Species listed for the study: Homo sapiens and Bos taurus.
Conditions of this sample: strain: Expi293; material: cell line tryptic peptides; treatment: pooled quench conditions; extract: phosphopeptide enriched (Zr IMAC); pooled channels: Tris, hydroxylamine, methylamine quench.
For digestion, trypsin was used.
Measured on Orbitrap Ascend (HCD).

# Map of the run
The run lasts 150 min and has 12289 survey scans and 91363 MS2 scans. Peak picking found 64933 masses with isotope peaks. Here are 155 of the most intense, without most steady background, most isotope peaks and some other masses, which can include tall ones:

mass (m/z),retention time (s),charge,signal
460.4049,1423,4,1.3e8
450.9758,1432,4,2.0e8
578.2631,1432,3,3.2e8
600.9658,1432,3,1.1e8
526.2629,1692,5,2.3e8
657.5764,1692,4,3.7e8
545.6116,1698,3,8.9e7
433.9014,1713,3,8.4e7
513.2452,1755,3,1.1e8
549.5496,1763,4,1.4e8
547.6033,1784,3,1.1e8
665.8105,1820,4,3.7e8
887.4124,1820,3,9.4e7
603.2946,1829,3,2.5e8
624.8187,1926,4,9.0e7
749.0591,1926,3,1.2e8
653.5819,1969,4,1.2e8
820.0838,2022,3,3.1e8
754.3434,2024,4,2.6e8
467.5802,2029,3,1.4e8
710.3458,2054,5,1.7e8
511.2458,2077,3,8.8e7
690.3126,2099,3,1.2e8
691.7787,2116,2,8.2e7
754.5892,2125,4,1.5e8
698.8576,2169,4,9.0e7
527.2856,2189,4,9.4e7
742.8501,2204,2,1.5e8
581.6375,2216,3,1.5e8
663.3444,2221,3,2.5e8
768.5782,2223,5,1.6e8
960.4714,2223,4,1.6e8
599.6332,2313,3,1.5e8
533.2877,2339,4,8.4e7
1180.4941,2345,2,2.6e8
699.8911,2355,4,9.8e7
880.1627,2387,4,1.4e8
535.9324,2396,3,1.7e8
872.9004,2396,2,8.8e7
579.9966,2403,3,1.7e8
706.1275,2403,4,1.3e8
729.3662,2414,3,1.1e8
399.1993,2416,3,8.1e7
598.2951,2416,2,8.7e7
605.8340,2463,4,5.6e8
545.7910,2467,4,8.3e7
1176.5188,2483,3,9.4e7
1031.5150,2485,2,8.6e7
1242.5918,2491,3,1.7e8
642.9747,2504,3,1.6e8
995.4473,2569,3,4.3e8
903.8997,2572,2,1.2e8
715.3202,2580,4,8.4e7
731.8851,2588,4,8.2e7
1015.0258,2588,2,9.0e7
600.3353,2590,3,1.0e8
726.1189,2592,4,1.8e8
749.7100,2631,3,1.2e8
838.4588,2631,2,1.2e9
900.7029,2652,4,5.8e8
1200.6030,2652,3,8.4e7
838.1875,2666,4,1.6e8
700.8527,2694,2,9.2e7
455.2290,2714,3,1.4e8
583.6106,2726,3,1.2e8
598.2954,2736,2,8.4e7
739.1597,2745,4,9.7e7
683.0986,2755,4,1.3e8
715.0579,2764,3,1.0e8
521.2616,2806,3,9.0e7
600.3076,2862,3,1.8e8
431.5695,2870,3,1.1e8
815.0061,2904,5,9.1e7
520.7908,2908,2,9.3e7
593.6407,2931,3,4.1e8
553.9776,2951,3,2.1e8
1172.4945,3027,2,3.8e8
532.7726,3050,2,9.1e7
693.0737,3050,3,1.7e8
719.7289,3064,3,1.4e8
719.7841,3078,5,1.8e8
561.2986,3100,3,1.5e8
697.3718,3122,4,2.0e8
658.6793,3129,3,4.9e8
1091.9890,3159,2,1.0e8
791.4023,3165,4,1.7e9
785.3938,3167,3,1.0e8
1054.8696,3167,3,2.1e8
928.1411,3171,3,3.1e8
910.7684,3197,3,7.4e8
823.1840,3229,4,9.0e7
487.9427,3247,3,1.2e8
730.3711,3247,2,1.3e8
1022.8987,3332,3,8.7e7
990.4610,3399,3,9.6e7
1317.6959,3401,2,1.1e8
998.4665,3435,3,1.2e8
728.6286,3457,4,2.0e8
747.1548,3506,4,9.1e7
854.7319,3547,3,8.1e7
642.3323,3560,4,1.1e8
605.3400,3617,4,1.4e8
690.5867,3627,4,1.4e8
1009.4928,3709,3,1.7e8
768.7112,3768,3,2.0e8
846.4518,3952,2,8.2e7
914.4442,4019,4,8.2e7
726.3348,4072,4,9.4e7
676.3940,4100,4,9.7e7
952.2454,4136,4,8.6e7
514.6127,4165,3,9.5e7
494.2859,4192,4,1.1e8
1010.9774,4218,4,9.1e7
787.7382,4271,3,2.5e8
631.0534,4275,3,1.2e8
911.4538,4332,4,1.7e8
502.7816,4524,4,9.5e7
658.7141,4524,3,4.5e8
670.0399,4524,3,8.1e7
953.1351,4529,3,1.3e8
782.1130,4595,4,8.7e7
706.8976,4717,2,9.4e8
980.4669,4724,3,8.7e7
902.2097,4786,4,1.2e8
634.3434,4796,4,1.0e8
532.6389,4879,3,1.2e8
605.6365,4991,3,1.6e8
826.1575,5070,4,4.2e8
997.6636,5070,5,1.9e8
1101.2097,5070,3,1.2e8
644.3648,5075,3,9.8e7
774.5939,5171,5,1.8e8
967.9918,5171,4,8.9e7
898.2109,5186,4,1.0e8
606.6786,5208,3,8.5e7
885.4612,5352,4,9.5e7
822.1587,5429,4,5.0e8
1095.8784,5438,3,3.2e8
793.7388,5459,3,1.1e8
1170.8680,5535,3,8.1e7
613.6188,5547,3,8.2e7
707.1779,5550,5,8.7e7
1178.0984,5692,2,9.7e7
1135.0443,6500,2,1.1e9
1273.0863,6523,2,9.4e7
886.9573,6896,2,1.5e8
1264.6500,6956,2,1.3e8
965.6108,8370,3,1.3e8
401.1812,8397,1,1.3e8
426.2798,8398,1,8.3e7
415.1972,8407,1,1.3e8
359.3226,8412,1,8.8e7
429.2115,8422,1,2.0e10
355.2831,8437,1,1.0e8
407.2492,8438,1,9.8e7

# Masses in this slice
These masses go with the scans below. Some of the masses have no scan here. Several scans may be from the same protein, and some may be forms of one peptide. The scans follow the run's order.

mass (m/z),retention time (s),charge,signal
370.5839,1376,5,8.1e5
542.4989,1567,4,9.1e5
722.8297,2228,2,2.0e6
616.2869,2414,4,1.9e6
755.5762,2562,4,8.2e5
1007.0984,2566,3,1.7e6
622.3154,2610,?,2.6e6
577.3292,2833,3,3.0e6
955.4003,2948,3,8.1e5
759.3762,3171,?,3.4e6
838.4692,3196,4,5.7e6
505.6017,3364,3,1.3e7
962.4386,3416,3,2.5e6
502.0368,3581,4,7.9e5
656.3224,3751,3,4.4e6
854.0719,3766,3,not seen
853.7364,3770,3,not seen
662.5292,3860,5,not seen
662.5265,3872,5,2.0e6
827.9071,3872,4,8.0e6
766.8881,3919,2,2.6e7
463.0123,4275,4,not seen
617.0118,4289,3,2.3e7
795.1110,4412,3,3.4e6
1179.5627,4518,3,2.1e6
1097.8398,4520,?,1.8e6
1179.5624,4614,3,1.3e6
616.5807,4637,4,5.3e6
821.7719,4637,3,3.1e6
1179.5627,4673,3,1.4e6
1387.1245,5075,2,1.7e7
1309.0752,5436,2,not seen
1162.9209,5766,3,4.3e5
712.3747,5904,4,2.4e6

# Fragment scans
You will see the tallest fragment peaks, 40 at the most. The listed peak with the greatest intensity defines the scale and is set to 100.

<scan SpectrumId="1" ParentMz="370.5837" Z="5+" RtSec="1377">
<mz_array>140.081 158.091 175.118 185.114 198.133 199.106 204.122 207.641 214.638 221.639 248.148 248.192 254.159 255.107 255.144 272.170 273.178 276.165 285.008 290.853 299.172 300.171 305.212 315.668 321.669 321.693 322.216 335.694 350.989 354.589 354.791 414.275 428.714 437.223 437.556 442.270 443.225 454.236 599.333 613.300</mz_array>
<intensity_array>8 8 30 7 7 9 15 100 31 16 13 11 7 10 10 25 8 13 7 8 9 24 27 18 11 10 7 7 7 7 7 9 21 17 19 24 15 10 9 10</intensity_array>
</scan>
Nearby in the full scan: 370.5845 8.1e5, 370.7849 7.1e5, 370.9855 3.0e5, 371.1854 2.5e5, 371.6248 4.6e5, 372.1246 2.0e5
Labelled peaks: 175.118: y1 +R, 272.170: y2 +P, 214.638: y3^2 +R, 315.668: y5^2 +SD, 428.714: y7^2 +PE, 442.270: b1 +(tmtpro)-H, 221.639: b1^2, 335.694: b3^2 +LD, 276.165: b4^3 +R, 158.091: y1-NH3, 254.159: y2-H2O, 255.144: y2-NH3, 613.300: y5-NH3, 414.275: a1, 350.989: parent-H3PO4^5, 305.212: cleaved tag
Sequence: (tmtpro)-HLDRS(ph)PESDRPR (confidence 0.99)
From: RNA-binding protein 15 (RBM15, Q96T37)

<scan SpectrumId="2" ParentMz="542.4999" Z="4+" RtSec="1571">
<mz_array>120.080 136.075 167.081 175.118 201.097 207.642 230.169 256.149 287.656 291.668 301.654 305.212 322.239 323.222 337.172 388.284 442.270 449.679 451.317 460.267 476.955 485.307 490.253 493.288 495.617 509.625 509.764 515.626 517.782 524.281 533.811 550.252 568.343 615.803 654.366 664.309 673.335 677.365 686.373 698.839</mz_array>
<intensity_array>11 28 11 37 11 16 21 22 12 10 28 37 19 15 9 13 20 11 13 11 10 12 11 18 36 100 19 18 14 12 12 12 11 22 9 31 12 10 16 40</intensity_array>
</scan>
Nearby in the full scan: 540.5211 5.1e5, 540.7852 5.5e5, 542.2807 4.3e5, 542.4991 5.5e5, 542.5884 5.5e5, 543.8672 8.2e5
Labelled peaks: 175.118: y1 +R, 509.764: y9^2, 615.803: y11^2 +PD, 442.270: b1 +(tmtpro)-H, 301.654: b2^2 +C(cam), 673.335: b3 +A, 337.172: b3^2, 698.839: y13-H3PO4^2, 305.212: cleaved tag
Sequence: (tmtpro)-HC(cam)APS(ph)PDRSPELSSSR (confidence 0.90)
From: RNA-binding protein 15 (RBM15, Q96T37)

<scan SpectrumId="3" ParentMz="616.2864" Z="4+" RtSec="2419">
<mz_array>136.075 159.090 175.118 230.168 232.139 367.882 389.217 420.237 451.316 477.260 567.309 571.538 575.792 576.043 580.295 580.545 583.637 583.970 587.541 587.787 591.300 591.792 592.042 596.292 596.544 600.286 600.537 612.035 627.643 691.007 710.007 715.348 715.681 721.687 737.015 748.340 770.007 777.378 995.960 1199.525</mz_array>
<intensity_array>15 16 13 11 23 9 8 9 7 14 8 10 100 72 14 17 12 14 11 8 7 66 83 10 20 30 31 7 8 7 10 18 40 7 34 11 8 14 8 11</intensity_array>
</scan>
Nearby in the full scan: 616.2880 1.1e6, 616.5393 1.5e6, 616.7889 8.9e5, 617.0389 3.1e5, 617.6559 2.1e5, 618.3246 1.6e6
Labelled peaks: 175.118: y1 +R, 232.139: y2 +G, 420.237: b1 +(tmtpro)-D, 477.260: b2 +G, 777.378: b5 +WGG, 1199.525: b9, 591.792: parent-H3PO4^4, 600.286: parent-CH4SO^4, 612.035: parent-NH3^4, 136.075: imm Y, 159.090: imm W, 592.042: parent-H3PO4^4 M+1, 600.537: parent-CH4SO^4 M+1
Sequence: (tmtpro)-DGWGGYGSDK(tmtpro)RM(ox)S(ph)EGR (confidence 0.45) / (tmtpro)-DGWGGYGS(ph)DK(tmtpro)RM(ox)SEGR (confidence 0.30) / (tmtpro)-DGWGGY(ph)GSDK(tmtpro)RM(ox)SEGR (confidence 0.10)
Localization is not certain.
From: Scaffold attachment factor B1 (SAFB, Q15424)

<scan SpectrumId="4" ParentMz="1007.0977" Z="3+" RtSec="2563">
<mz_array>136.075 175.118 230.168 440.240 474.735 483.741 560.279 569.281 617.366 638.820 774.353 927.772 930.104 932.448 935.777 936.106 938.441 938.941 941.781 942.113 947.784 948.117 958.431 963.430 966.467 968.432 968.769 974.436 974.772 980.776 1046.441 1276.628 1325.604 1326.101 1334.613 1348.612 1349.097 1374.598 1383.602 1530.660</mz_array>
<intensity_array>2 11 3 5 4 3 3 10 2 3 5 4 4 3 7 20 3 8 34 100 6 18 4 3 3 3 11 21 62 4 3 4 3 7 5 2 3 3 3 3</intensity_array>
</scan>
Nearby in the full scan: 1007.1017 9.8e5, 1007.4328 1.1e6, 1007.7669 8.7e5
Labelled peaks: 175.118: y1 +R, 440.240: y8^2, 569.281: y10^2 +EE, 1046.441: b6, 560.279: y10-H2O^2, 774.353: y14-H3PO4^2, 938.441: y17-H3PO4^2, 617.366: b3-H3PO4, 474.735: b6-H3PO4^2, 1276.628: b9-H3PO4, 638.820: b9-H3PO4^2, 974.436: parent-H3PO4^3, 136.075: imm Y, 974.772: parent-H3PO4^3 M+1
Sequence: (tmtpro)-SRS(ph)ESDLSQPES(ph)DEEGYALSGRR (confidence 0.35) / (tmtpro)-S(ph)RSESDLSQPES(ph)DEEGYALSGRR (confidence 0.30) / (tmtpro)-SRSES(ph)DLSQPES(ph)DEEGYALSGRR (confidence 0.15)
Localization is not certain.
From: Probable E3 ubiquitin-protein ligase HERC1 (HERC1, Q15751), if the peptide is right

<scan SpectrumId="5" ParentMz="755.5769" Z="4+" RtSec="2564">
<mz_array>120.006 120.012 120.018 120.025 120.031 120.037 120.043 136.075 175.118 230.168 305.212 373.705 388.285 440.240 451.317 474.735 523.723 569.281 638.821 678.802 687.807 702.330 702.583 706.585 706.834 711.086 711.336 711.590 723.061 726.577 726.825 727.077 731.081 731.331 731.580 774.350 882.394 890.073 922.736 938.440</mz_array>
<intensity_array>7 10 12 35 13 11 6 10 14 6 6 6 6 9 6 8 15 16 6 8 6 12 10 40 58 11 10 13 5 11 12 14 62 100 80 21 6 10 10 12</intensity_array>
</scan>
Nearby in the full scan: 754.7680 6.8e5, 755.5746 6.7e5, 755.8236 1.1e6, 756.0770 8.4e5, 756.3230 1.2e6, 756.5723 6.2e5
Labelled peaks: 175.118: y1 +R, 440.240: y8^2, 569.281: y10^2 +EE, 523.723: b6^2, 687.807: b9^2 +LSQ, 774.350: y14-H3PO4^2, 938.440: y17-H3PO4^2, 373.705: b4-H3PO4^2, 474.735: b6-H3PO4^2, 638.821: b9-H3PO4^2, 678.802: b9-H2O^2, 731.081: parent-H3PO4^4, 136.075: imm Y, 305.212: cleaved tag, 731.331: parent-H3PO4^4 M+1, 731.580: parent-H3PO4^4 M+2
Sequence: (tmtpro)-S(ph)RSESDLSQPES(ph)DEEGYALSGRR (confidence 0.45) / (tmtpro)-SRS(ph)ESDLSQPES(ph)DEEGYALSGRR (confidence 0.30) / (tmtpro)-SRSES(ph)DLSQPES(ph)DEEGYALSGRR (confidence 0.05)
Localization is not certain.
From: Probable E3 ubiquitin-protein ligase HERC1 (HERC1, Q15751)

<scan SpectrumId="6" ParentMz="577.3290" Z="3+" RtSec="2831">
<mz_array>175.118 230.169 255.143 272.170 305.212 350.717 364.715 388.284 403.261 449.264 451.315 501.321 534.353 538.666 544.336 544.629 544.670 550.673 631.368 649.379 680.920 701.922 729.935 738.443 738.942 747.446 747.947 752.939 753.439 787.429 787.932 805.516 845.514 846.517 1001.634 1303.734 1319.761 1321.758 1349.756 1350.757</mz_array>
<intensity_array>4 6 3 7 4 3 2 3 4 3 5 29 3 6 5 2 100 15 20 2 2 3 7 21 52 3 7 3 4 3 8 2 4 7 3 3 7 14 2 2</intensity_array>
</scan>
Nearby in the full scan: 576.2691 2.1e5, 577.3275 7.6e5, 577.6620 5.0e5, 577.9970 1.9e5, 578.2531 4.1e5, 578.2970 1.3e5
Labelled peaks: 175.118: y1 +R, 272.170: y2 +P, 805.516: y4 +TK(tmtpro), 403.261: y4^2, 1001.634: y6 +PV, 501.321: y6^2, 449.264: b2 +(tmtpro)-GS, 255.143: y2-NH3, 544.336: b3-H2O, 631.368: b4-H3PO4, 680.920: b8-H3PO4^2, 534.353: a3, 544.670: parent-H3PO4^3, 305.212: cleaved tag
Sequence: (tmtpro)-GSLS(ph)PVTK(tmtpro)PR (confidence 0.98)
From: Glutamate receptor-interacting protein 1 (GRIP1, Q9Y3R0)

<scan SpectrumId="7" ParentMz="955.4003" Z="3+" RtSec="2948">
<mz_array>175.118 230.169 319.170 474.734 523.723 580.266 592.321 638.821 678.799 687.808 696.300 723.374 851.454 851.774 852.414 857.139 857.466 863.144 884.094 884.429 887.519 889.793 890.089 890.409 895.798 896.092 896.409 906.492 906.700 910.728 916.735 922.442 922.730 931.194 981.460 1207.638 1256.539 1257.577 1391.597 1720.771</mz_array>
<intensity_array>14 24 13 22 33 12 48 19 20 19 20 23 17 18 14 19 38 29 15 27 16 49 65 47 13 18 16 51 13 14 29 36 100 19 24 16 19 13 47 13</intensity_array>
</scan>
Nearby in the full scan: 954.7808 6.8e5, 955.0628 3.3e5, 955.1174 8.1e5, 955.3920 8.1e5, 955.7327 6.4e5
Labelled peaks: 175.118: y1 +R, 319.170: y3 +SG, 723.374: y7, 852.414: y8 +E, 981.460: y9 +E, 523.723: b6^2, 580.266: b7^2 +L, 687.808: b9^2 +SQ, 1391.597: y13-H3PO4, 696.300: y13-H3PO4^2, 474.734: b6-H3PO4^2, 638.821: b9-H3PO4^2, 678.799: b9-H2O^2
Sequence: (tmtpro)-SRSES(ph)DLSQPES(ph)DEEGYALSGR with an M+1 precursor (confidence 0.45) / (tmtpro)-S(ph)RSESDLSQPES(ph)DEEGYALSGR with an M+1 precursor (confidence 0.25) / (tmtpro)-SRS(ph)ESDLSQPES(ph)DEEGYALSGR with an M+1 precursor (confidence 0.20)
Localization is not certain.
From: Probable E3 ubiquitin-protein ligase HERC1 (HERC1, Q15751)

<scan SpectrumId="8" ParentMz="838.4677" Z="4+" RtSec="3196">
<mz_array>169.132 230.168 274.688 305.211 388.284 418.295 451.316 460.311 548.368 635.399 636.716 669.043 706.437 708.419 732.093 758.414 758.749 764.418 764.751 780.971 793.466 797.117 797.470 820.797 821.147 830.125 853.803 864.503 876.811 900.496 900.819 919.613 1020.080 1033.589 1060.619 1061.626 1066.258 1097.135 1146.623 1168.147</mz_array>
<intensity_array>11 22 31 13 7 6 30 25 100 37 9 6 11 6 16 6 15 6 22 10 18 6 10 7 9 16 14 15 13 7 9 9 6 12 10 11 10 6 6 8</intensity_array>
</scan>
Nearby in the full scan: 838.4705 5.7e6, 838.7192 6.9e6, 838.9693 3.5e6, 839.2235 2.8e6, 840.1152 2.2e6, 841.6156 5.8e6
Labelled peaks: 451.316: y1 +K(tmtpro), 548.368: y2 +P, 274.688: y2^2, 635.399: y3 +S, 706.437: y4 +A, 793.466: y5 +S, 864.503: y6 +A, 1060.619: y8 +PV, 418.295: b1 +(tmtpro)-L, 669.043: b9^3, 764.418: b13^3, 919.613: b3-H3PO4, 460.311: b3-H3PO4^2, 1061.626: b12-H3PO4^2, 1097.135: b13-H3PO4^2, 305.211: cleaved tag
Sequence: (tmtpro)-LK(tmtpro)S(ph)PSQK(tmtpro)QDGGTAPVASASPK(tmtpro) (confidence 0.98)
From: RNA-binding protein 15 (RBM15, Q96T37)

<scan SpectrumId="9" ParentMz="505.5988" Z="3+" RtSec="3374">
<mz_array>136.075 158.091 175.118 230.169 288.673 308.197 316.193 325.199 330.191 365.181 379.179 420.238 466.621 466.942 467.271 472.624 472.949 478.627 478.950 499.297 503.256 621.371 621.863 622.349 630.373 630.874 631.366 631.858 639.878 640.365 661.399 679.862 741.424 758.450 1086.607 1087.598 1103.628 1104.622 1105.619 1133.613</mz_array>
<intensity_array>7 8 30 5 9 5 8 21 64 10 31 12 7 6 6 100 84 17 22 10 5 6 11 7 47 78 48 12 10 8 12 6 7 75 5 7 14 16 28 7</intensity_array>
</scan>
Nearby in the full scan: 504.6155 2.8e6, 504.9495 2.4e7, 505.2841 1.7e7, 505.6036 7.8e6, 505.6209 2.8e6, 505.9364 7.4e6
Labelled peaks: 175.118: y1 +R, 661.399: y5, 758.450: y6 +P, 420.238: b1 +(tmtpro)-D, 288.673: b2^2 +R, 379.179: b3^2 +T(ph), 158.091: y1-NH3, 741.424: y6-NH3, 499.297: y8-H3PO4^2, 330.191: b3-H3PO4^2, 621.863: b8-H3PO4^2, 308.197: int PPL, 136.075: imm Y
Sequence: (tmtpro)-DRT(ph)PPLLYR (confidence 0.50) / (tmtpro)-DRT(ph)PPILYR (confidence 0.50)
The I/L forms fit the peaks equally well.
From: RNA-binding protein 15 (RBM15, Q96T37)

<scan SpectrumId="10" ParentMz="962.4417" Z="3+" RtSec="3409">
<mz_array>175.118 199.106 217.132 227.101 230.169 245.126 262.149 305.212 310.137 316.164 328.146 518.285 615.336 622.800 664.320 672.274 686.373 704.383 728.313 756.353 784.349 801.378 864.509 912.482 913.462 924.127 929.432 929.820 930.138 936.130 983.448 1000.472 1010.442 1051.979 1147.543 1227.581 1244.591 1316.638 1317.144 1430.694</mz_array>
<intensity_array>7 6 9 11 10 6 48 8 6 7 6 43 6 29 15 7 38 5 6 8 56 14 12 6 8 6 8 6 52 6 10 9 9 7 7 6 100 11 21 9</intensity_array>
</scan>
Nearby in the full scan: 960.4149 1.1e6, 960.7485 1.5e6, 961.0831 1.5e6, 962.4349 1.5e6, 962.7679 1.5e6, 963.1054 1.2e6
Labelled peaks: 175.118: y1 +R, 262.149: y2 +S, 664.320: y6, 801.378: y7 +H, 929.432: y8 +Q, 1000.472: y9 +A, 1147.543: y10 +F, 1244.591: y11 +P, 622.800: y11^2, 1430.694: y13 +SV, 784.349: b5, 1010.442: b7 +PE, 245.126: y2-NH3, 983.448: y9-NH3, 518.285: b3-H3PO4, 615.336: b4-H3PO4, 686.373: b5-H3PO4, 756.353: a5, 199.106: int PE-CO, 227.101: int PE, 310.137: int PET-H2O, 316.164: int PFA, 328.146: int PET, 672.274: int PETTNE, 305.212: cleaved tag
Sequence: (tmtpro)-SGS(ph)PAPETTNESVPFAQHSSLDSR (confidence 0.85) / (tmtpro)-S(ph)GSPAPETTNESVPFAQHSSLDSR (confidence 0.15)
Localization is not certain.
From: Histone-lysine N-methyltransferase SETD1A (SETD1A, O15047)

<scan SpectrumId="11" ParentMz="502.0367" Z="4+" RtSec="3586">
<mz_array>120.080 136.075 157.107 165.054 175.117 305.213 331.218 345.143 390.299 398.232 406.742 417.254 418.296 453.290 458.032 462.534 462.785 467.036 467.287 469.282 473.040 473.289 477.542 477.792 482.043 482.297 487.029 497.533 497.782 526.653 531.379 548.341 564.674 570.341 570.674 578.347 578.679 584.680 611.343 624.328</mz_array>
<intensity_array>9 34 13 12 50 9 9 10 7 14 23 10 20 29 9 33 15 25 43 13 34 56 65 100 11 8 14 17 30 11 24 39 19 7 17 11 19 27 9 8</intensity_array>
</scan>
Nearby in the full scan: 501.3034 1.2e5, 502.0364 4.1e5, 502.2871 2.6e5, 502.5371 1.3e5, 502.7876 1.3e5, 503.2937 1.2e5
Labelled peaks: 175.117: y1 +R, 331.218: y2 +R, 406.742: y6^2, 418.296: b1 +(tmtpro)-L, 531.379: b2 +L, 157.107: y1-H2O, 398.232: y6-NH3^2, 548.341: b7-H3PO4^2, 390.299: a1, 477.542: parent-H3PO4^4, 497.533: parent-H2O^4, 497.782: parent-NH3^4, 305.213: cleaved tag, 477.792: parent-H3PO4^4 M+1
Sequence: (tmtpro)-LLLERPS(ph)PIRDRR (confidence 0.90)
From: RNA-binding protein 15 (RBM15, Q96T37)

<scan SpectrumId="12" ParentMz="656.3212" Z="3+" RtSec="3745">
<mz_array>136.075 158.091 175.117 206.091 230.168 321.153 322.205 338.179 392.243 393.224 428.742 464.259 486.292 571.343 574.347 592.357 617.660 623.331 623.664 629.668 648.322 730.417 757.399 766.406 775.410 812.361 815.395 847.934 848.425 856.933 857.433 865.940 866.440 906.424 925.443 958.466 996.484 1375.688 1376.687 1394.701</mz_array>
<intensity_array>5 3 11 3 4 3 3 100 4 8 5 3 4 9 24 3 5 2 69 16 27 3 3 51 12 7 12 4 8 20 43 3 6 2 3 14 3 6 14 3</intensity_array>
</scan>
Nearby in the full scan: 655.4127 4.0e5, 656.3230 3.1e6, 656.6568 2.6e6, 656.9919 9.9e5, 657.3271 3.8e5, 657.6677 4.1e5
Labelled peaks: 175.117: y1 +R, 338.179: y2 +Y, 648.322: y12^2, 392.243: b1 +(tmtpro)-S, 815.395: b13^2, 158.091: y1-NH3, 321.153: y2-NH3, 812.361: y6-NH3, 925.443: y7-NH3, 996.484: y8-NH3, 574.347: b3-H3PO4, 766.406: b13-H3PO4^2, 847.934: b14-H3PO4^2, 623.664: parent-H3PO4^3, 136.075: imm Y
Sequence: (tmtpro)-SLS(ph)PGGAALGYRDYR (confidence 0.90)
From: RNA-binding protein 15 (RBM15, Q96T37)

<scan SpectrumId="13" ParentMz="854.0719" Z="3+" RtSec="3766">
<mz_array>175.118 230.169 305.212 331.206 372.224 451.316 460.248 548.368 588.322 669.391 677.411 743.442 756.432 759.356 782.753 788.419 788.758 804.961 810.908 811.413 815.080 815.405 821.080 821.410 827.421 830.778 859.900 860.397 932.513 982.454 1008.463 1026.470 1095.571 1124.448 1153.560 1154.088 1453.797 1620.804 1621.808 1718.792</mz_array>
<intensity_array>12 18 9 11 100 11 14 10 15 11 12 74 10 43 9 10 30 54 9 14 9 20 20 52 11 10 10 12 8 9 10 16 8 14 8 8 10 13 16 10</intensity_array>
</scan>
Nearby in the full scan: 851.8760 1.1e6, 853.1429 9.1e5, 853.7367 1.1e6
Labelled peaks: 175.118: y1 +R, 331.206: y3 +VG, 460.248: y4 +E, 759.356: y7 +PSD, 1124.448: y10 +PTS(ph), 1718.792: y16, 859.900: y16^2, 1026.470: y10-H3PO4, 1620.804: y16-H3PO4, 810.908: y16-H3PO4^2, 743.442: b4-H3PO4, 372.224: b4-H3PO4^2, 669.391: b10-H3PO4^2, 821.080: parent-H3PO4^3, 305.212: cleaved tag, 811.413: y16-H3PO4^2 M+1, 821.410: parent-H3PO4^3 M+1, 860.397: y16^2 M+1, 1621.808: y16-H3PO4 M+1
Sequence: (tmtpro)-RAQT(ph)PPISSLPTS(ph)PSDEVGR with an M+1 precursor (confidence 0.85)
From: Probable E3 ubiquitin-protein ligase HERC1 (HERC1, Q15751)

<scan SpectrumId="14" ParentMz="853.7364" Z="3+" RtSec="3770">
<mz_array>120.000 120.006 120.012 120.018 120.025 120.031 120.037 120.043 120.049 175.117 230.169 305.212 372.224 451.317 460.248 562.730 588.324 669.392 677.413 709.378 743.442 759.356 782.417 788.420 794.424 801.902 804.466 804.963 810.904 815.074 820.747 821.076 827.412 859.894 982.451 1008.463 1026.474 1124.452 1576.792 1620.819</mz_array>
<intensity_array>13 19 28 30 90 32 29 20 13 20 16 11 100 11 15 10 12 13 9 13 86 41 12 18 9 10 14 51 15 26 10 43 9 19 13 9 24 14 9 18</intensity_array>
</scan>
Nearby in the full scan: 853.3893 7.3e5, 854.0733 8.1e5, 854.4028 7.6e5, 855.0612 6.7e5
Labelled peaks: 175.117: y1 +R, 460.248: y4 +EVG, 759.356: y7 +PSD, 1124.452: y10 +PTS(ph), 562.730: y10^2, 859.894: y16^2, 1026.474: y10-H3PO4, 1620.819: y16-H3PO4, 810.904: y16-H3PO4^2, 743.442: b4-H3PO4, 372.224: b4-H3PO4^2, 669.392: b10-H3PO4^2, 709.378: b10-H2O^2, 821.076: parent-H3PO4^3, 305.212: cleaved tag
Sequence: (tmtpro)-RAQT(ph)PPISSLPTS(ph)PSDEVGR (confidence 0.85)
From: Probable E3 ubiquitin-protein ligase HERC1 (HERC1, Q15751)

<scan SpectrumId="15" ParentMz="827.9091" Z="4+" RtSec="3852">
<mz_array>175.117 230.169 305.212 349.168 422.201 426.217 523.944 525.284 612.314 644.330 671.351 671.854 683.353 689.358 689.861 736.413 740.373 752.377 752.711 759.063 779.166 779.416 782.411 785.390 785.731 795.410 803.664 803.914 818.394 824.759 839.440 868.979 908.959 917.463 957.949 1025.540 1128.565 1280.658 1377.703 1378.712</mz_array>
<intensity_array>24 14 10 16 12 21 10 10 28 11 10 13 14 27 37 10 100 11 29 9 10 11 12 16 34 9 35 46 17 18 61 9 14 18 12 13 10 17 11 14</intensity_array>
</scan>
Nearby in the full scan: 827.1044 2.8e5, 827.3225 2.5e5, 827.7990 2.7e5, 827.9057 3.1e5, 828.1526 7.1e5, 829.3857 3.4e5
Labelled peaks: 175.117: y1 +R, 426.217: y4 +GGH, 525.284: y5 +V, 612.314: y6 +S, 683.353: y7 +A, 740.373: y8 +G, 839.440: y9 +V, 1025.540: y11 +SV, 1280.658: y14 +PSA, 1377.703: y15 +P, 689.358: y15^2, 349.168: b3-H3PO4^2, 917.463: b10-H3PO4^2, 305.212: cleaved tag, 689.861: y15^2 M+1, 1378.712: y15 M+1
Sequence: (tmtpro)-S(ph)RS(ph)PLDK(tmtpro)DTYPPSASVVGASVGGHR (confidence 0.85)
From: RNA-binding protein 15 (RBM15, Q96T37)

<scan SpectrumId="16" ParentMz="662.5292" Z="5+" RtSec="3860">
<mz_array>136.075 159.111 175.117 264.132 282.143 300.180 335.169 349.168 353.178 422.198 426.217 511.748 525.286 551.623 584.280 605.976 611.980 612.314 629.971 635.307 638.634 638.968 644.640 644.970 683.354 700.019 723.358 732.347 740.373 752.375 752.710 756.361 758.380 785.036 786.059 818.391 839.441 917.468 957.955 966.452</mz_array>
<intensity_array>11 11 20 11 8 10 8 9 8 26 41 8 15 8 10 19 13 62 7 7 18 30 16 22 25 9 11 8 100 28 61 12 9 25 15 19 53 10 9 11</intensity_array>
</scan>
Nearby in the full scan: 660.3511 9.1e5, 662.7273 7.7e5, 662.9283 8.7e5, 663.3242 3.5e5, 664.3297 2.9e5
Same neutral mass as scan 15, at another charge and at about the same time. Shared peaks include that scan's y1, y4, y5, y6, y7, y8 and y9.
Labelled peaks: 175.117: y1 +R, 426.217: y4 +GGH, 525.286: y5 +V, 612.314: y6 +S, 683.354: y7 +A, 740.373: y8 +G, 839.441: y9 +V, 966.452: b10^2, 644.640: b10^3, 349.168: b3-H3PO4^2, 511.748: b6-H3PO4^2, 917.468: b10-H3PO4^2, 264.132: int PPS-H2O, 282.143: int PPS, 353.178: int PPSA, 136.075: imm Y, 644.970: b10^3 M+1
Sequence: (tmtpro)-S(ph)RS(ph)PLDK(tmtpro)DTYPPSASVVGASVGGHR (confidence 0.90)
From: RNA-binding protein 15 (RBM15, Q96T37)

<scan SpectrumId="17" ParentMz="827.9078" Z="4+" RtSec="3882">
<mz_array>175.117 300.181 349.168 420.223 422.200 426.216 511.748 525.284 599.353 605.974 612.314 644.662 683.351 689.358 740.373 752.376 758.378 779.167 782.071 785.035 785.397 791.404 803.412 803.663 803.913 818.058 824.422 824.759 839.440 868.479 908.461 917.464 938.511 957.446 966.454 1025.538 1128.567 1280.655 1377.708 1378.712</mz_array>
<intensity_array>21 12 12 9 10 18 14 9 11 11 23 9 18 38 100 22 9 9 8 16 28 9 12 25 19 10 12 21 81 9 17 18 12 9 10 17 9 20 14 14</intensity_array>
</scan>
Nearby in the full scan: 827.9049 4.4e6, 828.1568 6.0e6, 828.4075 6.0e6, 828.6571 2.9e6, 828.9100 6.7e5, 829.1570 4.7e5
Same precursor as scan 15 and at about the same time. Recurring here: scan 15's y6, y7, y8, y9, y11, y14, y15 and y15^2.
Labelled peaks: 175.117: y1 +R, 426.216: y4 +GGH, 525.284: y5 +V, 612.314: y6 +S, 683.351: y7 +A, 740.373: y8 +G, 839.440: y9 +V, 420.223: y9^2, 938.511: y10 +V, 1025.538: y11 +S, 1280.655: y14 +PSA, 1377.708: y15 +P, 689.358: y15^2, 966.454: b10^2, 349.168: b3-H3PO4^2, 511.748: b6-H3PO4^2, 917.464: b10-H3PO4^2, 957.446: b10-H2O^2, 803.412: parent-H3PO4^4, 803.663: parent-H3PO4^4 M+1, 803.913: parent-H3PO4^4 M+2, 1378.712: y15 M+1
Sequence: (tmtpro)-S(ph)RS(ph)PLDK(tmtpro)DTYPPSASVVGASVGGHR (confidence 0.99)
From: RNA-binding protein 15 (RBM15, Q96T37)

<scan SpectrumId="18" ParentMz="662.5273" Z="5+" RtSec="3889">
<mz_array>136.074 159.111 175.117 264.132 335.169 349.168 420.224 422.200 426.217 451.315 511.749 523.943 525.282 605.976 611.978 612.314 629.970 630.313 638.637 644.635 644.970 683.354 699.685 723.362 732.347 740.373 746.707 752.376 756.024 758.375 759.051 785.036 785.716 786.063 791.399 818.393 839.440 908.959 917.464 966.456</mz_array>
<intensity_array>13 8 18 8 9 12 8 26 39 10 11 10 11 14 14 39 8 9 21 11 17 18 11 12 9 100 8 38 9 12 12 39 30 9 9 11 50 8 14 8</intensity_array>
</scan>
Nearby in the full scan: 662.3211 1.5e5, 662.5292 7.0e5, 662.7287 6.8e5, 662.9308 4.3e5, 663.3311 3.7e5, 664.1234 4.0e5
The same neutral mass as scan 17, at another charge and at about the same time. Shared peaks include that scan's y1, y4, y5, y6, y7, y8, y9 and y9^2.
Labelled peaks: 175.117: y1 +R, 426.217: y4 +GGH, 525.282: y5 +V, 612.314: y6 +S, 683.354: y7 +A, 740.373: y8 +G, 839.440: y9 +V, 420.224: y9^2, 966.456: b10^2, 644.635: b10^3, 349.168: b3-H3PO4^2, 511.749: b6-H3PO4^2, 917.464: b10-H3PO4^2, 136.074: imm Y, 644.970: b10^3 M+1
Sequence: (tmtpro)-S(ph)RS(ph)PLDK(tmtpro)DTYPPSASVVGASVGGHR (confidence 0.85)
From: RNA-binding protein 15 (RBM15, Q96T37)

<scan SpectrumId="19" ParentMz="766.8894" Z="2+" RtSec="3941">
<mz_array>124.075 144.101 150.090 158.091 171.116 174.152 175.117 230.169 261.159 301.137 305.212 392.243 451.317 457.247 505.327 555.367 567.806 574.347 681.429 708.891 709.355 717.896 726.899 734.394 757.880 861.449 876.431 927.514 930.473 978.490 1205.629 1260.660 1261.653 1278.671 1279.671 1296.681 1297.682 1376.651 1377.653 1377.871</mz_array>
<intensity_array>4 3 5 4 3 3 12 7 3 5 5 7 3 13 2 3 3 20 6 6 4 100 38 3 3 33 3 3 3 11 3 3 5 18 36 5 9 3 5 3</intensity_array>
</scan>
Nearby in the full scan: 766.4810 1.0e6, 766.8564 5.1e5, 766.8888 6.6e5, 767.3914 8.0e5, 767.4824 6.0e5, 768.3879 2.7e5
Labelled peaks: 175.117: y1 +R, 861.449: y9, 392.243: b1 +(tmtpro)-S, 505.327: b2 +L, 158.091: y1-NH3, 930.473: y10-H3PO4, 574.347: b3-H3PO4, 927.514: b8-H3PO4, 717.896: parent-H3PO4^2, 757.880: parent-H2O^2, 305.212: cleaved tag
Sequence: (tmtpro)-SLS(ph)PGGAALGYR (confidence 0.90)
From: RNA-binding protein 15 (RBM15, Q96T37)

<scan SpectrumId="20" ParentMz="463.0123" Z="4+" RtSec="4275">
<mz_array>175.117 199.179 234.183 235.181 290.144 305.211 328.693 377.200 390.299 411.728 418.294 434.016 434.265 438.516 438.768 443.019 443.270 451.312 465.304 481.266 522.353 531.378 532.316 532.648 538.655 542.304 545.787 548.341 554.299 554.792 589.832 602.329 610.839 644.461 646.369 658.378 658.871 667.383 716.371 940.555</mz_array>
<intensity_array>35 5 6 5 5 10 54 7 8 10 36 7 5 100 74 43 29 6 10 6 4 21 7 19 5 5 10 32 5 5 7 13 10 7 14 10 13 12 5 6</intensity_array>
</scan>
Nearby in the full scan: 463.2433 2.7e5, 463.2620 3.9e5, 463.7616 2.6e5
Against scan 11, this peptide measures about 156.10 Da lighter. Recurring here: that scan's b1, b2 and y1. Shifted by that mass, divided by the ion's charge: scan 11's y6^2 to 328.693 (y5^2 here).
Labelled peaks: 175.117: y1 +R, 290.144: y2 +D, 328.693: y5^2 +PIR, 716.371: y11^2, 418.294: b1 +(tmtpro)-L, 531.378: b2 +L, 644.461: b3 +L, 465.304: b5^2 +ER, 542.304: y4-NH3, 411.728: y7-H3PO4^2, 554.299: y9-H3PO4^2, 610.839: y10-H3PO4^2, 667.383: y11-H3PO4^2, 548.341: b7-H3PO4^2, 390.299: a1, 438.516: parent-H3PO4^4, 305.211: cleaved tag, 438.768: parent-H3PO4^4 M+1
Sequence: (tmtpro)-LLLERPS(ph)PIRDR (confidence 0.99)
From: RNA-binding protein 15 (RBM15, Q96T37)

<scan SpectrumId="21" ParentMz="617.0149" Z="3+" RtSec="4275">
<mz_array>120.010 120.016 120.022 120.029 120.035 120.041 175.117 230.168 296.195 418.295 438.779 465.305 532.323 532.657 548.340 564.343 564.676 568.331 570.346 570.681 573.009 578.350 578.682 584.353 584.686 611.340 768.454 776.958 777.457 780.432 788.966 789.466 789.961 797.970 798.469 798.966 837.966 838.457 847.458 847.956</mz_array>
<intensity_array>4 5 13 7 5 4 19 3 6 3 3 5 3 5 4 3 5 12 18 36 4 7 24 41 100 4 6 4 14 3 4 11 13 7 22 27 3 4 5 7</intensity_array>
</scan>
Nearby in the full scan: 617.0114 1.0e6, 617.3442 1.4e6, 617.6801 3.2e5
The same neutral mass as scan 20, in a different charge state and at about the same time. The peaks in common include scan 20's b1, b5^2 and y1.
Labelled peaks: 175.117: y1 +R, 418.295: b1 +(tmtpro)-L, 465.305: b5^2, 837.966: b11^2, 548.340: b7-H3PO4^2, 788.966: b11-H3PO4^2, 584.353: parent-H3PO4^3, 611.340: parent-NH3^3
Sequence: (tmtpro)-LLLERPS(ph)PIRDR (confidence 0.90)
From: RNA-binding protein 15 (RBM15, Q96T37)

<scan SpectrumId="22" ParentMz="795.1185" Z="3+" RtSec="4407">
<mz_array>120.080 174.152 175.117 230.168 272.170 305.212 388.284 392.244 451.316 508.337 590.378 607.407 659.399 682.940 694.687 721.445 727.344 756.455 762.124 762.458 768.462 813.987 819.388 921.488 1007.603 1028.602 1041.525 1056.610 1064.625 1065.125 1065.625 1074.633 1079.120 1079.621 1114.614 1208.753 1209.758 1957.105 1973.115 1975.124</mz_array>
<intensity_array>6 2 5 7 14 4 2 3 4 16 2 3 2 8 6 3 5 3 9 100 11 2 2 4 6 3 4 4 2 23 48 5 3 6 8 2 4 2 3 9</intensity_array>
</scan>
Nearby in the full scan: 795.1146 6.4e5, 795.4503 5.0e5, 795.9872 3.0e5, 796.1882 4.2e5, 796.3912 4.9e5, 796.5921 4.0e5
Labelled peaks: 175.117: y1 +R, 272.170: y2 +P, 682.940: y6^2, 813.987: y8^2 +FD, 392.244: b1 +(tmtpro)-S, 590.378: b3 +VV, 659.399: b4-H3PO4, 921.488: b6-H3PO4, 1007.603: b10-H3PO4^2, 762.458: parent-H3PO4^3, 120.080: imm F, 305.212: cleaved tag
Sequence: (tmtpro)-SVVS(ph)FDK(tmtpro)VK(tmtpro)EPR (confidence 0.99)
From: Scaffold attachment factor B1 (SAFB, Q15424)

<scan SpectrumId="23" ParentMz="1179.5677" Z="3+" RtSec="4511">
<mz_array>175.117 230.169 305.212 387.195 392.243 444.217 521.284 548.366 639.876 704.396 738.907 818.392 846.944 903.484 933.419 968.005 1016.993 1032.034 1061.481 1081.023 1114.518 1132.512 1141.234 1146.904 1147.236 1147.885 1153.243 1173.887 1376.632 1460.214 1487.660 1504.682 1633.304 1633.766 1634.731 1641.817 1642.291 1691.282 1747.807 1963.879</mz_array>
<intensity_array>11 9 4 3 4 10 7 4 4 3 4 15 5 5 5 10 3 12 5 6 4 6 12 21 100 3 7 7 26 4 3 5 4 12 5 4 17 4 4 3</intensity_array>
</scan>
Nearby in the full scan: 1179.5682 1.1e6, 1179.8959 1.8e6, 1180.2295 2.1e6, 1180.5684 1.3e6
Labelled peaks: 175.117: y1 +R, 387.195: y3 +PD, 444.217: y4 +G, 818.392: y8, 933.419: y9 +D, 1061.481: y10 +Q, 1132.512: y11 +A, 1376.632: y13 +PF, 1504.682: y14 +Q, 392.243: b1 +(tmtpro)-S, 521.284: b2 +E, 639.876: b6^2, 704.396: b7^2 +E, 1016.993: b12^2, 1081.023: b13^2 +Q, 1487.660: y14-NH3, 738.907: b8-H3PO4^2, 846.944: b10-H3PO4^2, 903.484: b11-H3PO4^2, 968.005: b12-H3PO4^2, 1032.034: b13-H3PO4^2, 1146.904: parent-H3PO4^3, 1173.887: parent-NH3^3, 305.212: cleaved tag
Sequence: (tmtpro)-SEPVK(tmtpro)EES(ph)SELEQPFAQDTSSVGPDR (confidence 0.90) / (tmtpro)-SEPVK(tmtpro)EESS(ph)ELEQPFAQDTSSVGPDR (confidence 0.05)
Localization is not certain.
From: Scaffold attachment factor B1 (SAFB, Q15424) (or a close relative)

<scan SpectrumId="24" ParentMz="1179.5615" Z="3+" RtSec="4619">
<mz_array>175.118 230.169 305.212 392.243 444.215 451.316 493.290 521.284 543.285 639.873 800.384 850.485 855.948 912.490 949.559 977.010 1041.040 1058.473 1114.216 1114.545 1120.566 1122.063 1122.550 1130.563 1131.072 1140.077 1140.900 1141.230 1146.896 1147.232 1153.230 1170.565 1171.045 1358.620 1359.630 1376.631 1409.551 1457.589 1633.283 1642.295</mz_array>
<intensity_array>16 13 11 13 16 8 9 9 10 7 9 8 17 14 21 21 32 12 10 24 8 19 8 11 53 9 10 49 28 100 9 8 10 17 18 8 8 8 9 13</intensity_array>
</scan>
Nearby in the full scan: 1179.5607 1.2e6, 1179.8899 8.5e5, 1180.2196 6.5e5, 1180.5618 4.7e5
Labelled peaks: 175.118: y1 +R, 444.215: y4 +GPD, 543.285: y5 +V, 392.243: b1 +(tmtpro)-S, 521.284: b2 +E, 639.873: b6^2, 855.948: b10^2, 912.490: b11^2 +L, 977.010: b12^2 +E, 1041.040: b13^2 +Q, 800.384: y8-H3PO4, 1358.620: y13-H3PO4, 493.290: a2, 1146.896: parent-H3PO4^3, 305.212: cleaved tag, 1147.232: parent-H3PO4^3 M+1, 1359.630: y13-H3PO4 M+1
Sequence: (tmtpro)-SEPVK(tmtpro)EESSELEQPFAQDTS(ph)SVGPDR (confidence 0.35) / (tmtpro)-SEPVK(tmtpro)EESSELEQPFAQDTSS(ph)VGPDR (confidence 0.35) / (tmtpro)-SEPVK(tmtpro)EESSELEQPFAQDT(ph)SSVGPDR (confidence 0.20)
Localization is not certain.
From: Scaffold attachment factor B1 (SAFB, Q15424) (or a close relative)

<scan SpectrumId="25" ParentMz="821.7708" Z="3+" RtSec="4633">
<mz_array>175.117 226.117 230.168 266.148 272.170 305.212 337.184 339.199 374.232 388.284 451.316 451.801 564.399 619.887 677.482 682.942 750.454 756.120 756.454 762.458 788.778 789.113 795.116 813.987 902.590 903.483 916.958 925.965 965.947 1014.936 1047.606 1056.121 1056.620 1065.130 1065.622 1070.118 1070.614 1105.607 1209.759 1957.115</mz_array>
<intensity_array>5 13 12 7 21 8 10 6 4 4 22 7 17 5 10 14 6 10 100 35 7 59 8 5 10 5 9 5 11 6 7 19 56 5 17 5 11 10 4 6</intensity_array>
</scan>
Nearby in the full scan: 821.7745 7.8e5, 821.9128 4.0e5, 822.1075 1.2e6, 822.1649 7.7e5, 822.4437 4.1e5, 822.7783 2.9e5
Against scan 22, the neutral mass is about 79.96 Da heavier. Recurring here: that scan's y1, y2, y6^2 and y8^2.
Labelled peaks: 175.117: y1 +R, 272.170: y2 +P, 682.942: y6^2, 813.987: y8^2 +FD, 1047.606: b10-H3PO4^2, 789.113: parent-H3PO4^3, 305.212: cleaved tag
Sequence: (tmtpro)-S(ph)VVS(ph)FDK(tmtpro)VK(tmtpro)EPR (confidence 0.90)
From: Scaffold attachment factor B1 (SAFB, Q15424)

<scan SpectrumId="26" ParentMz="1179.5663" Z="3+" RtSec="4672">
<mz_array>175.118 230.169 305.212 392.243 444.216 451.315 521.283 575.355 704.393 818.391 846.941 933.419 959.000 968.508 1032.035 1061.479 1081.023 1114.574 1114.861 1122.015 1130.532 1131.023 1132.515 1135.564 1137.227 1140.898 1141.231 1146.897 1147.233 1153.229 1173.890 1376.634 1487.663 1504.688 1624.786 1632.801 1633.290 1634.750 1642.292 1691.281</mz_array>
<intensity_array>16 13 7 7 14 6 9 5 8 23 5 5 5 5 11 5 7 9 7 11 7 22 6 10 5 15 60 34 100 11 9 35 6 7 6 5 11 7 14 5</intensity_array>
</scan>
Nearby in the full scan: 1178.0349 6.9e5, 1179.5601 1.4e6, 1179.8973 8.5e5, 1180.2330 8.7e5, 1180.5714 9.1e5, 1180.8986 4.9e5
Labelled peaks: 175.118: y1 +R, 444.216: y4 +GPD, 818.391: y8, 933.419: y9 +D, 1061.479: y10 +Q, 1132.515: y11 +A, 1376.634: y13 +PF, 1504.688: y14 +Q, 392.243: b1 +(tmtpro)-S, 521.283: b2 +E, 575.355: b5^2 +PVK(tmtpro), 704.393: b7^2 +EE, 1081.023: b13^2, 1487.663: y14-NH3, 846.941: b10-H3PO4^2, 1032.035: b13-H3PO4^2, 1632.801: b25-H3PO4^2, 1146.897: parent-H3PO4^3, 1173.890: parent-NH3^3, 305.212: cleaved tag, 1147.233: parent-H3PO4^3 M+1, 1633.290: b25-H3PO4^2 M+1
Sequence: (tmtpro)-SEPVK(tmtpro)EES(ph)SELEQPFAQDTSSVGPDR (confidence 0.50) / (tmtpro)-SEPVK(tmtpro)EESS(ph)ELEQPFAQDTSSVGPDR (confidence 0.50)
Localization is not certain.
From: Scaffold attachment factor B1 (SAFB, Q15424) (or a close relative)

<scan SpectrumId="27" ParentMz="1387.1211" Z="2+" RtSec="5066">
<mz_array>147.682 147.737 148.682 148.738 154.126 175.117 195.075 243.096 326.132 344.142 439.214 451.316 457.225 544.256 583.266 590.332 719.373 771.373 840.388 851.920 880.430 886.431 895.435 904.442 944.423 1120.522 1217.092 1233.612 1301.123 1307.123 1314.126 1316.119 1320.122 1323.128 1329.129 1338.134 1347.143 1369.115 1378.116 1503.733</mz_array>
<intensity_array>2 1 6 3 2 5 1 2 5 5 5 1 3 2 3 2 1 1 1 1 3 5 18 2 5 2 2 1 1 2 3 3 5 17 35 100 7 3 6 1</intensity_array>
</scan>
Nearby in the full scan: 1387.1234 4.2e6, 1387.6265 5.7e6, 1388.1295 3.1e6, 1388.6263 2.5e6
Labelled peaks: 175.117: y1 +R, 590.332: y5, 719.373: y6 +E, 944.423: y20^2, 243.096: b2 +(ac)-AE, 344.142: b3 +T, 457.225: b4 +L, 544.256: b5 +S, 1120.522: y11-H3PO4, 1233.612: y12-H3PO4, 1503.733: y16-H3PO4, 851.920: y19-H3PO4^2, 895.435: y20-H3PO4^2, 1217.092: y27-H3PO4^2, 326.132: b3-H2O, 439.214: b4-H2O, 583.266: b6-H2O, 1338.134: parent-H3PO4^2, 1378.116: parent-H2O^2
Sequence: (ac)-AETLSGLGDSGAAGAAALSSASS(ph)ETGTRR (confidence 0.25) / (ac)-AETLSGLGDSGAAGAAALSS(ph)ASSETGTRR (confidence 0.25) / (ac)-AETLSGLGDSGAAGAAALSSAS(ph)SETGTRR (confidence 0.20) / (ac)-AETLSGLGDSGAAGAAALS(ph)SASSETGTRR (confidence 0.20)
Localization is not certain.
From: Scaffold attachment factor B1 (SAFB, Q15424)

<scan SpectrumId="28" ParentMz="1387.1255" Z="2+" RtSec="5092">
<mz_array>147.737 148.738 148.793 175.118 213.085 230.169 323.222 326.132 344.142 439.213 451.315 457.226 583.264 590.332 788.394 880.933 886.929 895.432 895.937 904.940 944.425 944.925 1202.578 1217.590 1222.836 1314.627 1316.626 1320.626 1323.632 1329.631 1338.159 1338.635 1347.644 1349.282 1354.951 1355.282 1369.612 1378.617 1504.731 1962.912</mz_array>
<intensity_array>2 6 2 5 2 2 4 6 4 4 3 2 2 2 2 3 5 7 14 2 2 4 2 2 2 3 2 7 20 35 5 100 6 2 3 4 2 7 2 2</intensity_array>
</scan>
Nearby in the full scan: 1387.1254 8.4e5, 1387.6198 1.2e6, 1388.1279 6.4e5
Labelled peaks: 175.118: y1 +R, 590.332: y5, 944.425: y20^2, 344.142: b3 +(ac)-AET, 457.226: b4 +L, 788.394: y7-H3PO4, 895.432: y20-H3PO4^2, 326.132: b3-H2O, 439.213: b4-H2O, 583.264: b6-H2O, 1378.617: parent-NH3^2, 895.937: y20-H3PO4^2 M+1, 944.925: y20^2 M+1
Sequence: (ac)-AETLSGLGDSGAAGAAALSSASS(ph)ETGTRR (confidence 0.25) / (ac)-AETLSGLGDS(ph)GAAGAAALSSASSETGTRR (confidence 0.10) / (ac)-AETLSGLGDSGAAGAAALSSAS(ph)SETGTRR (confidence 0.05) / (ac)-AETLSGLGDSGAAGAAALSS(ph)ASSETGTRR (confidence 0.05)
Localization is not certain.
From: Scaffold attachment factor B1 (SAFB, Q15424), if the peptide is right

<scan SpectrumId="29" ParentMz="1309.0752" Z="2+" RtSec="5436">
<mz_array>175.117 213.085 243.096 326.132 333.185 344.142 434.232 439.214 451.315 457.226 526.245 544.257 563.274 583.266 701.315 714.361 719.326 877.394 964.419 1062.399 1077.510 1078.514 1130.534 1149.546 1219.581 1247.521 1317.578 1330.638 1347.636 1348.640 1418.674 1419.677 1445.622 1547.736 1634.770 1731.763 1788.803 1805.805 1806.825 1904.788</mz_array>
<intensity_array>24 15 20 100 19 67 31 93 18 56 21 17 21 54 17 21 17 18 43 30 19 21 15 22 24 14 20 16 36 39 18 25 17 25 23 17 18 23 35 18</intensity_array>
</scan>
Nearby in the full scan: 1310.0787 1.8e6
Labelled peaks: 175.117: y1 +R, 333.185: y3 +GT, 434.232: y4 +T, 563.274: y5 +E, 1062.399: y10, 1445.622: y15, 243.096: b2 +(ac)-AE, 344.142: b3 +T, 457.226: b4 +L, 544.257: b5 +S, 714.361: b7 +GL, 719.326: y7-H3PO4, 877.394: y9-H3PO4, 964.419: y10-H3PO4, 1077.510: y11-H3PO4, 1219.581: y13-H3PO4, 1347.636: y15-H3PO4, 1418.674: y16-H3PO4, 1805.805: y21-H3PO4, 326.132: b3-H2O, 439.214: b4-H2O, 526.245: b5-H2O, 583.266: b6-H2O, 1078.514: y11-H3PO4 M+1, 1348.640: y15-H3PO4 M+1, 1419.677: y16-H3PO4 M+1
Sequence: (ac)-AETLSGLGDSGAAGAAALSSASS(ph)ETGTR (confidence 0.60) / (ac)-AETLSGLGDSGAAGAAALSSAS(ph)SETGTR (confidence 0.35)
Localization is not certain.
From: Scaffold attachment factor B1 (SAFB, Q15424)

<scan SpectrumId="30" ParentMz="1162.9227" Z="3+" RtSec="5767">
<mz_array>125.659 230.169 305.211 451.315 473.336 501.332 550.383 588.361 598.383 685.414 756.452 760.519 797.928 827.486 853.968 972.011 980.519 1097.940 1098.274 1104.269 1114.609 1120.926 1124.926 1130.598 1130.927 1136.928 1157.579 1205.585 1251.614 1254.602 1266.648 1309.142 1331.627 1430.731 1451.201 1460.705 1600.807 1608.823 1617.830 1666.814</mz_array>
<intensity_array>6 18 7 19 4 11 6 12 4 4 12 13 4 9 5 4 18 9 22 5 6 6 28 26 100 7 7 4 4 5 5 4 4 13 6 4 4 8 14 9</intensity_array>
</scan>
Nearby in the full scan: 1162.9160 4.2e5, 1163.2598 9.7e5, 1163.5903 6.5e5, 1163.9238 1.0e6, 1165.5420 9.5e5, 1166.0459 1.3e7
Labelled peaks: 451.315: y1 +K(tmtpro), 598.383: y2 +F, 1266.648: y8, 501.332: b2 +(tmtpro)-VP, 588.361: b3 +S, 1309.142: y19-H3PO4^2, 473.336: a2, 305.211: cleaved tag
Sequence: (tmtpro)-VPSAIHQLYLDS(ph)NRIEAIPS(ph)GYFK(tmtpro) (confidence 0.25) / (tmtpro)-VPSAIHQLYLDS(ph)NRIEAIPSGY(ph)FK(tmtpro) (confidence 0.15) / (tmtpro)-VPSAIHQLY(ph)LDSNRIEAIPS(ph)GYFK(tmtpro) (confidence 0.15) / (tmtpro)-VPSAIHQLY(ph)LDSNRIEAIPSGY(ph)FK(tmtpro) (confidence 0.05)
Localization is not certain.
From: Prolargin (PRELP, Q9GKN8, Bos taurus), if the peptide is right

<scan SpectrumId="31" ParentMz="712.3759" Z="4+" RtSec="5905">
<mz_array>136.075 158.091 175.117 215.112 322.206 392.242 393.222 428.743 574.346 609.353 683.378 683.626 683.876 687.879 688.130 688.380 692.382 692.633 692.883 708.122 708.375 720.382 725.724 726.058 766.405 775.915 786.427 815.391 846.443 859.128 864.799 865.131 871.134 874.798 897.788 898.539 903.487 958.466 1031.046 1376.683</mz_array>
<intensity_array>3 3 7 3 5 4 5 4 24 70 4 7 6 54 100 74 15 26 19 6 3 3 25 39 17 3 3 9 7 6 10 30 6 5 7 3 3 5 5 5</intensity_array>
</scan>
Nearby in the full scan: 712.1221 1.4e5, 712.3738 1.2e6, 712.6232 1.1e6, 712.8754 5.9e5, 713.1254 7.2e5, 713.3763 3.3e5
Relative to scan 12, this peptide measures about 879.53 Da heavier. The peaks in common include scan 12's b1, b13^2 and y1.
Labelled peaks: 175.117: y1 +R, 898.539: y8, 609.353: y10^2 +YR, 725.724: y20^3, 392.242: b1 +(tmtpro)-S, 815.391: b13^2, 158.091: y1-NH3, 215.112: y2-NH3, 846.443: y14-NH3^2, 1031.046: y19-NH3^2, 574.346: b3-H3PO4, 766.405: b13-H3PO4^2, 687.879: parent-H3PO4^4, 708.122: parent-NH3^4, 136.075: imm Y, 688.130: parent-H3PO4^4 M+1, 688.380: parent-H3PO4^4 M+2, 708.375: parent-NH3^4 M+1, 726.058: y20^3 M+1
Sequence: (tmtpro)-SLS(ph)PGGAALGYRDYRLQQLALGR (confidence 0.60)
From: RNA-binding protein 15 (RBM15, Q96T37), if the peptide is right

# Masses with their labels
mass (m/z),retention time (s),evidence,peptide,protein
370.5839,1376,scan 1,(tmtpro)-HLDRS(ph)PESDRPR,RBM15
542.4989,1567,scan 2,(tmtpro)-HC(cam)APS(ph)PDRSPELSSSR,RBM15
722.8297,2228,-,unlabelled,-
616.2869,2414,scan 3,(tmtpro)-DGWGGYGSDK(tmtpro)RM(ox)S(ph)EGR (site uncertain),SAFB
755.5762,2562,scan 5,(tmtpro)-S(ph)RSESDLSQPES(ph)DEEGYALSGRR (site uncertain),HERC1
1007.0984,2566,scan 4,(tmtpro)-SRS(ph)ESDLSQPES(ph)DEEGYALSGRR (only a guess),"HERC1, if the peptide is right"
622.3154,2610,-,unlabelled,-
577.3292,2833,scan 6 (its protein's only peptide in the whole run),(tmtpro)-GSLS(ph)PVTK(tmtpro)PR,GRIP1 (rests on one peptide)
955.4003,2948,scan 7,(tmtpro)-SRSES(ph)DLSQPES(ph)DEEGYALSGR with an M+1 precursor (site uncertain),HERC1
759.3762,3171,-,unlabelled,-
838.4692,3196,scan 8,(tmtpro)-LK(tmtpro)S(ph)PSQK(tmtpro)QDGGTAPVASASPK(tmtpro),RBM15
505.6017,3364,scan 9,(tmtpro)-DRT(ph)PPLLYR (I or L uncertain),RBM15
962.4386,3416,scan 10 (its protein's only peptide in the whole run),(tmtpro)-SGS(ph)PAPETTNESVPFAQHSSLDSR (site uncertain),SETD1A (rests on one peptide)
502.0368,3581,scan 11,(tmtpro)-LLLERPS(ph)PIRDRR,RBM15
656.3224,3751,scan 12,(tmtpro)-SLS(ph)PGGAALGYRDYR,RBM15
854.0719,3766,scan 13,(tmtpro)-RAQT(ph)PPISSLPTS(ph)PSDEVGR with an M+1 precursor,HERC1
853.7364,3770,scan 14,(tmtpro)-RAQT(ph)PPISSLPTS(ph)PSDEVGR,HERC1
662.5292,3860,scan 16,(tmtpro)-S(ph)RS(ph)PLDK(tmtpro)DTYPPSASVVGASVGGHR,RBM15
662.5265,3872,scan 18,(tmtpro)-S(ph)RS(ph)PLDK(tmtpro)DTYPPSASVVGASVGGHR,RBM15
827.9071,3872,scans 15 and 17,(tmtpro)-S(ph)RS(ph)PLDK(tmtpro)DTYPPSASVVGASVGGHR,RBM15
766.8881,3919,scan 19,(tmtpro)-SLS(ph)PGGAALGYR,RBM15
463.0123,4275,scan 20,(tmtpro)-LLLERPS(ph)PIRDR,RBM15
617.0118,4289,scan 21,(tmtpro)-LLLERPS(ph)PIRDR,RBM15
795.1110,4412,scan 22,(tmtpro)-SVVS(ph)FDK(tmtpro)VK(tmtpro)EPR,SAFB
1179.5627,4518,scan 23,(tmtpro)-SEPVK(tmtpro)EES(ph)SELEQPFAQDTSSVGPDR (site uncertain),SAFB (or a close relative)
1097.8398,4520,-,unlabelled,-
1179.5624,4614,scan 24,(tmtpro)-SEPVK(tmtpro)EESSELEQPFAQDTS(ph)SVGPDR (site uncertain),SAFB (or a close relative)
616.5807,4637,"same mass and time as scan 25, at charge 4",(tmtpro)-S(ph)VVS(ph)FDK(tmtpro)VK(tmtpro)EPR,SAFB
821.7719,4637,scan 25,(tmtpro)-S(ph)VVS(ph)FDK(tmtpro)VK(tmtpro)EPR,SAFB
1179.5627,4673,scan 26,(tmtpro)-SEPVK(tmtpro)EES(ph)SELEQPFAQDTSSVGPDR (site uncertain),SAFB (or a close relative)
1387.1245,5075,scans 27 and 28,(ac)-AETLSGLGDSGAAGAAALSSASS(ph)ETGTRR (only a guess),"SAFB, if the peptide is right"
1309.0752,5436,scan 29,(ac)-AETLSGLGDSGAAGAAALSSASS(ph)ETGTR (site uncertain),SAFB
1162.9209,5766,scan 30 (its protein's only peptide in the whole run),(tmtpro)-VPSAIHQLYLDS(ph)NRIEAIPS(ph)GYFK(tmtpro) (only a guess),"PRELP, if the peptide is right (rests on one peptide)"
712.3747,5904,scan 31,(tmtpro)-SLS(ph)PGGAALGYRDYRLQQLALGR (uncertain),"RBM15, if the peptide is right"

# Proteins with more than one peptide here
- Scans 1, 2, 8, 9, 11, 12, 15, 16, 17, 18, 19, 20 and 21: 9 peptides of RNA-binding protein 15 (RBM15, Q96T37). These scans cover residues 257-281, 292-306, 566-574, 652-663, 666-681, 694-706 and 763-783 of its 977 residues. Scan 31 may belong here too.
- Scans 3, 22, 23, 24, 25, 26, 27 and 29: 5 peptides of Scaffold attachment factor B1 (SAFB, Q15424). These scans cover residues 2-30, 227-252, 601-612 and 796-811 of its 915 residues. 1 of the peptides could also come from a close relative. Scan 28 may belong here too.
- Scans 5, 7, 13 and 14: 3 peptides of Probable E3 ubiquitin-protein ligase HERC1 (HERC1, Q15751). These scans cover residues 1510-1532 and 2698-2717 of its 4861 residues. Scan 4 may belong here too.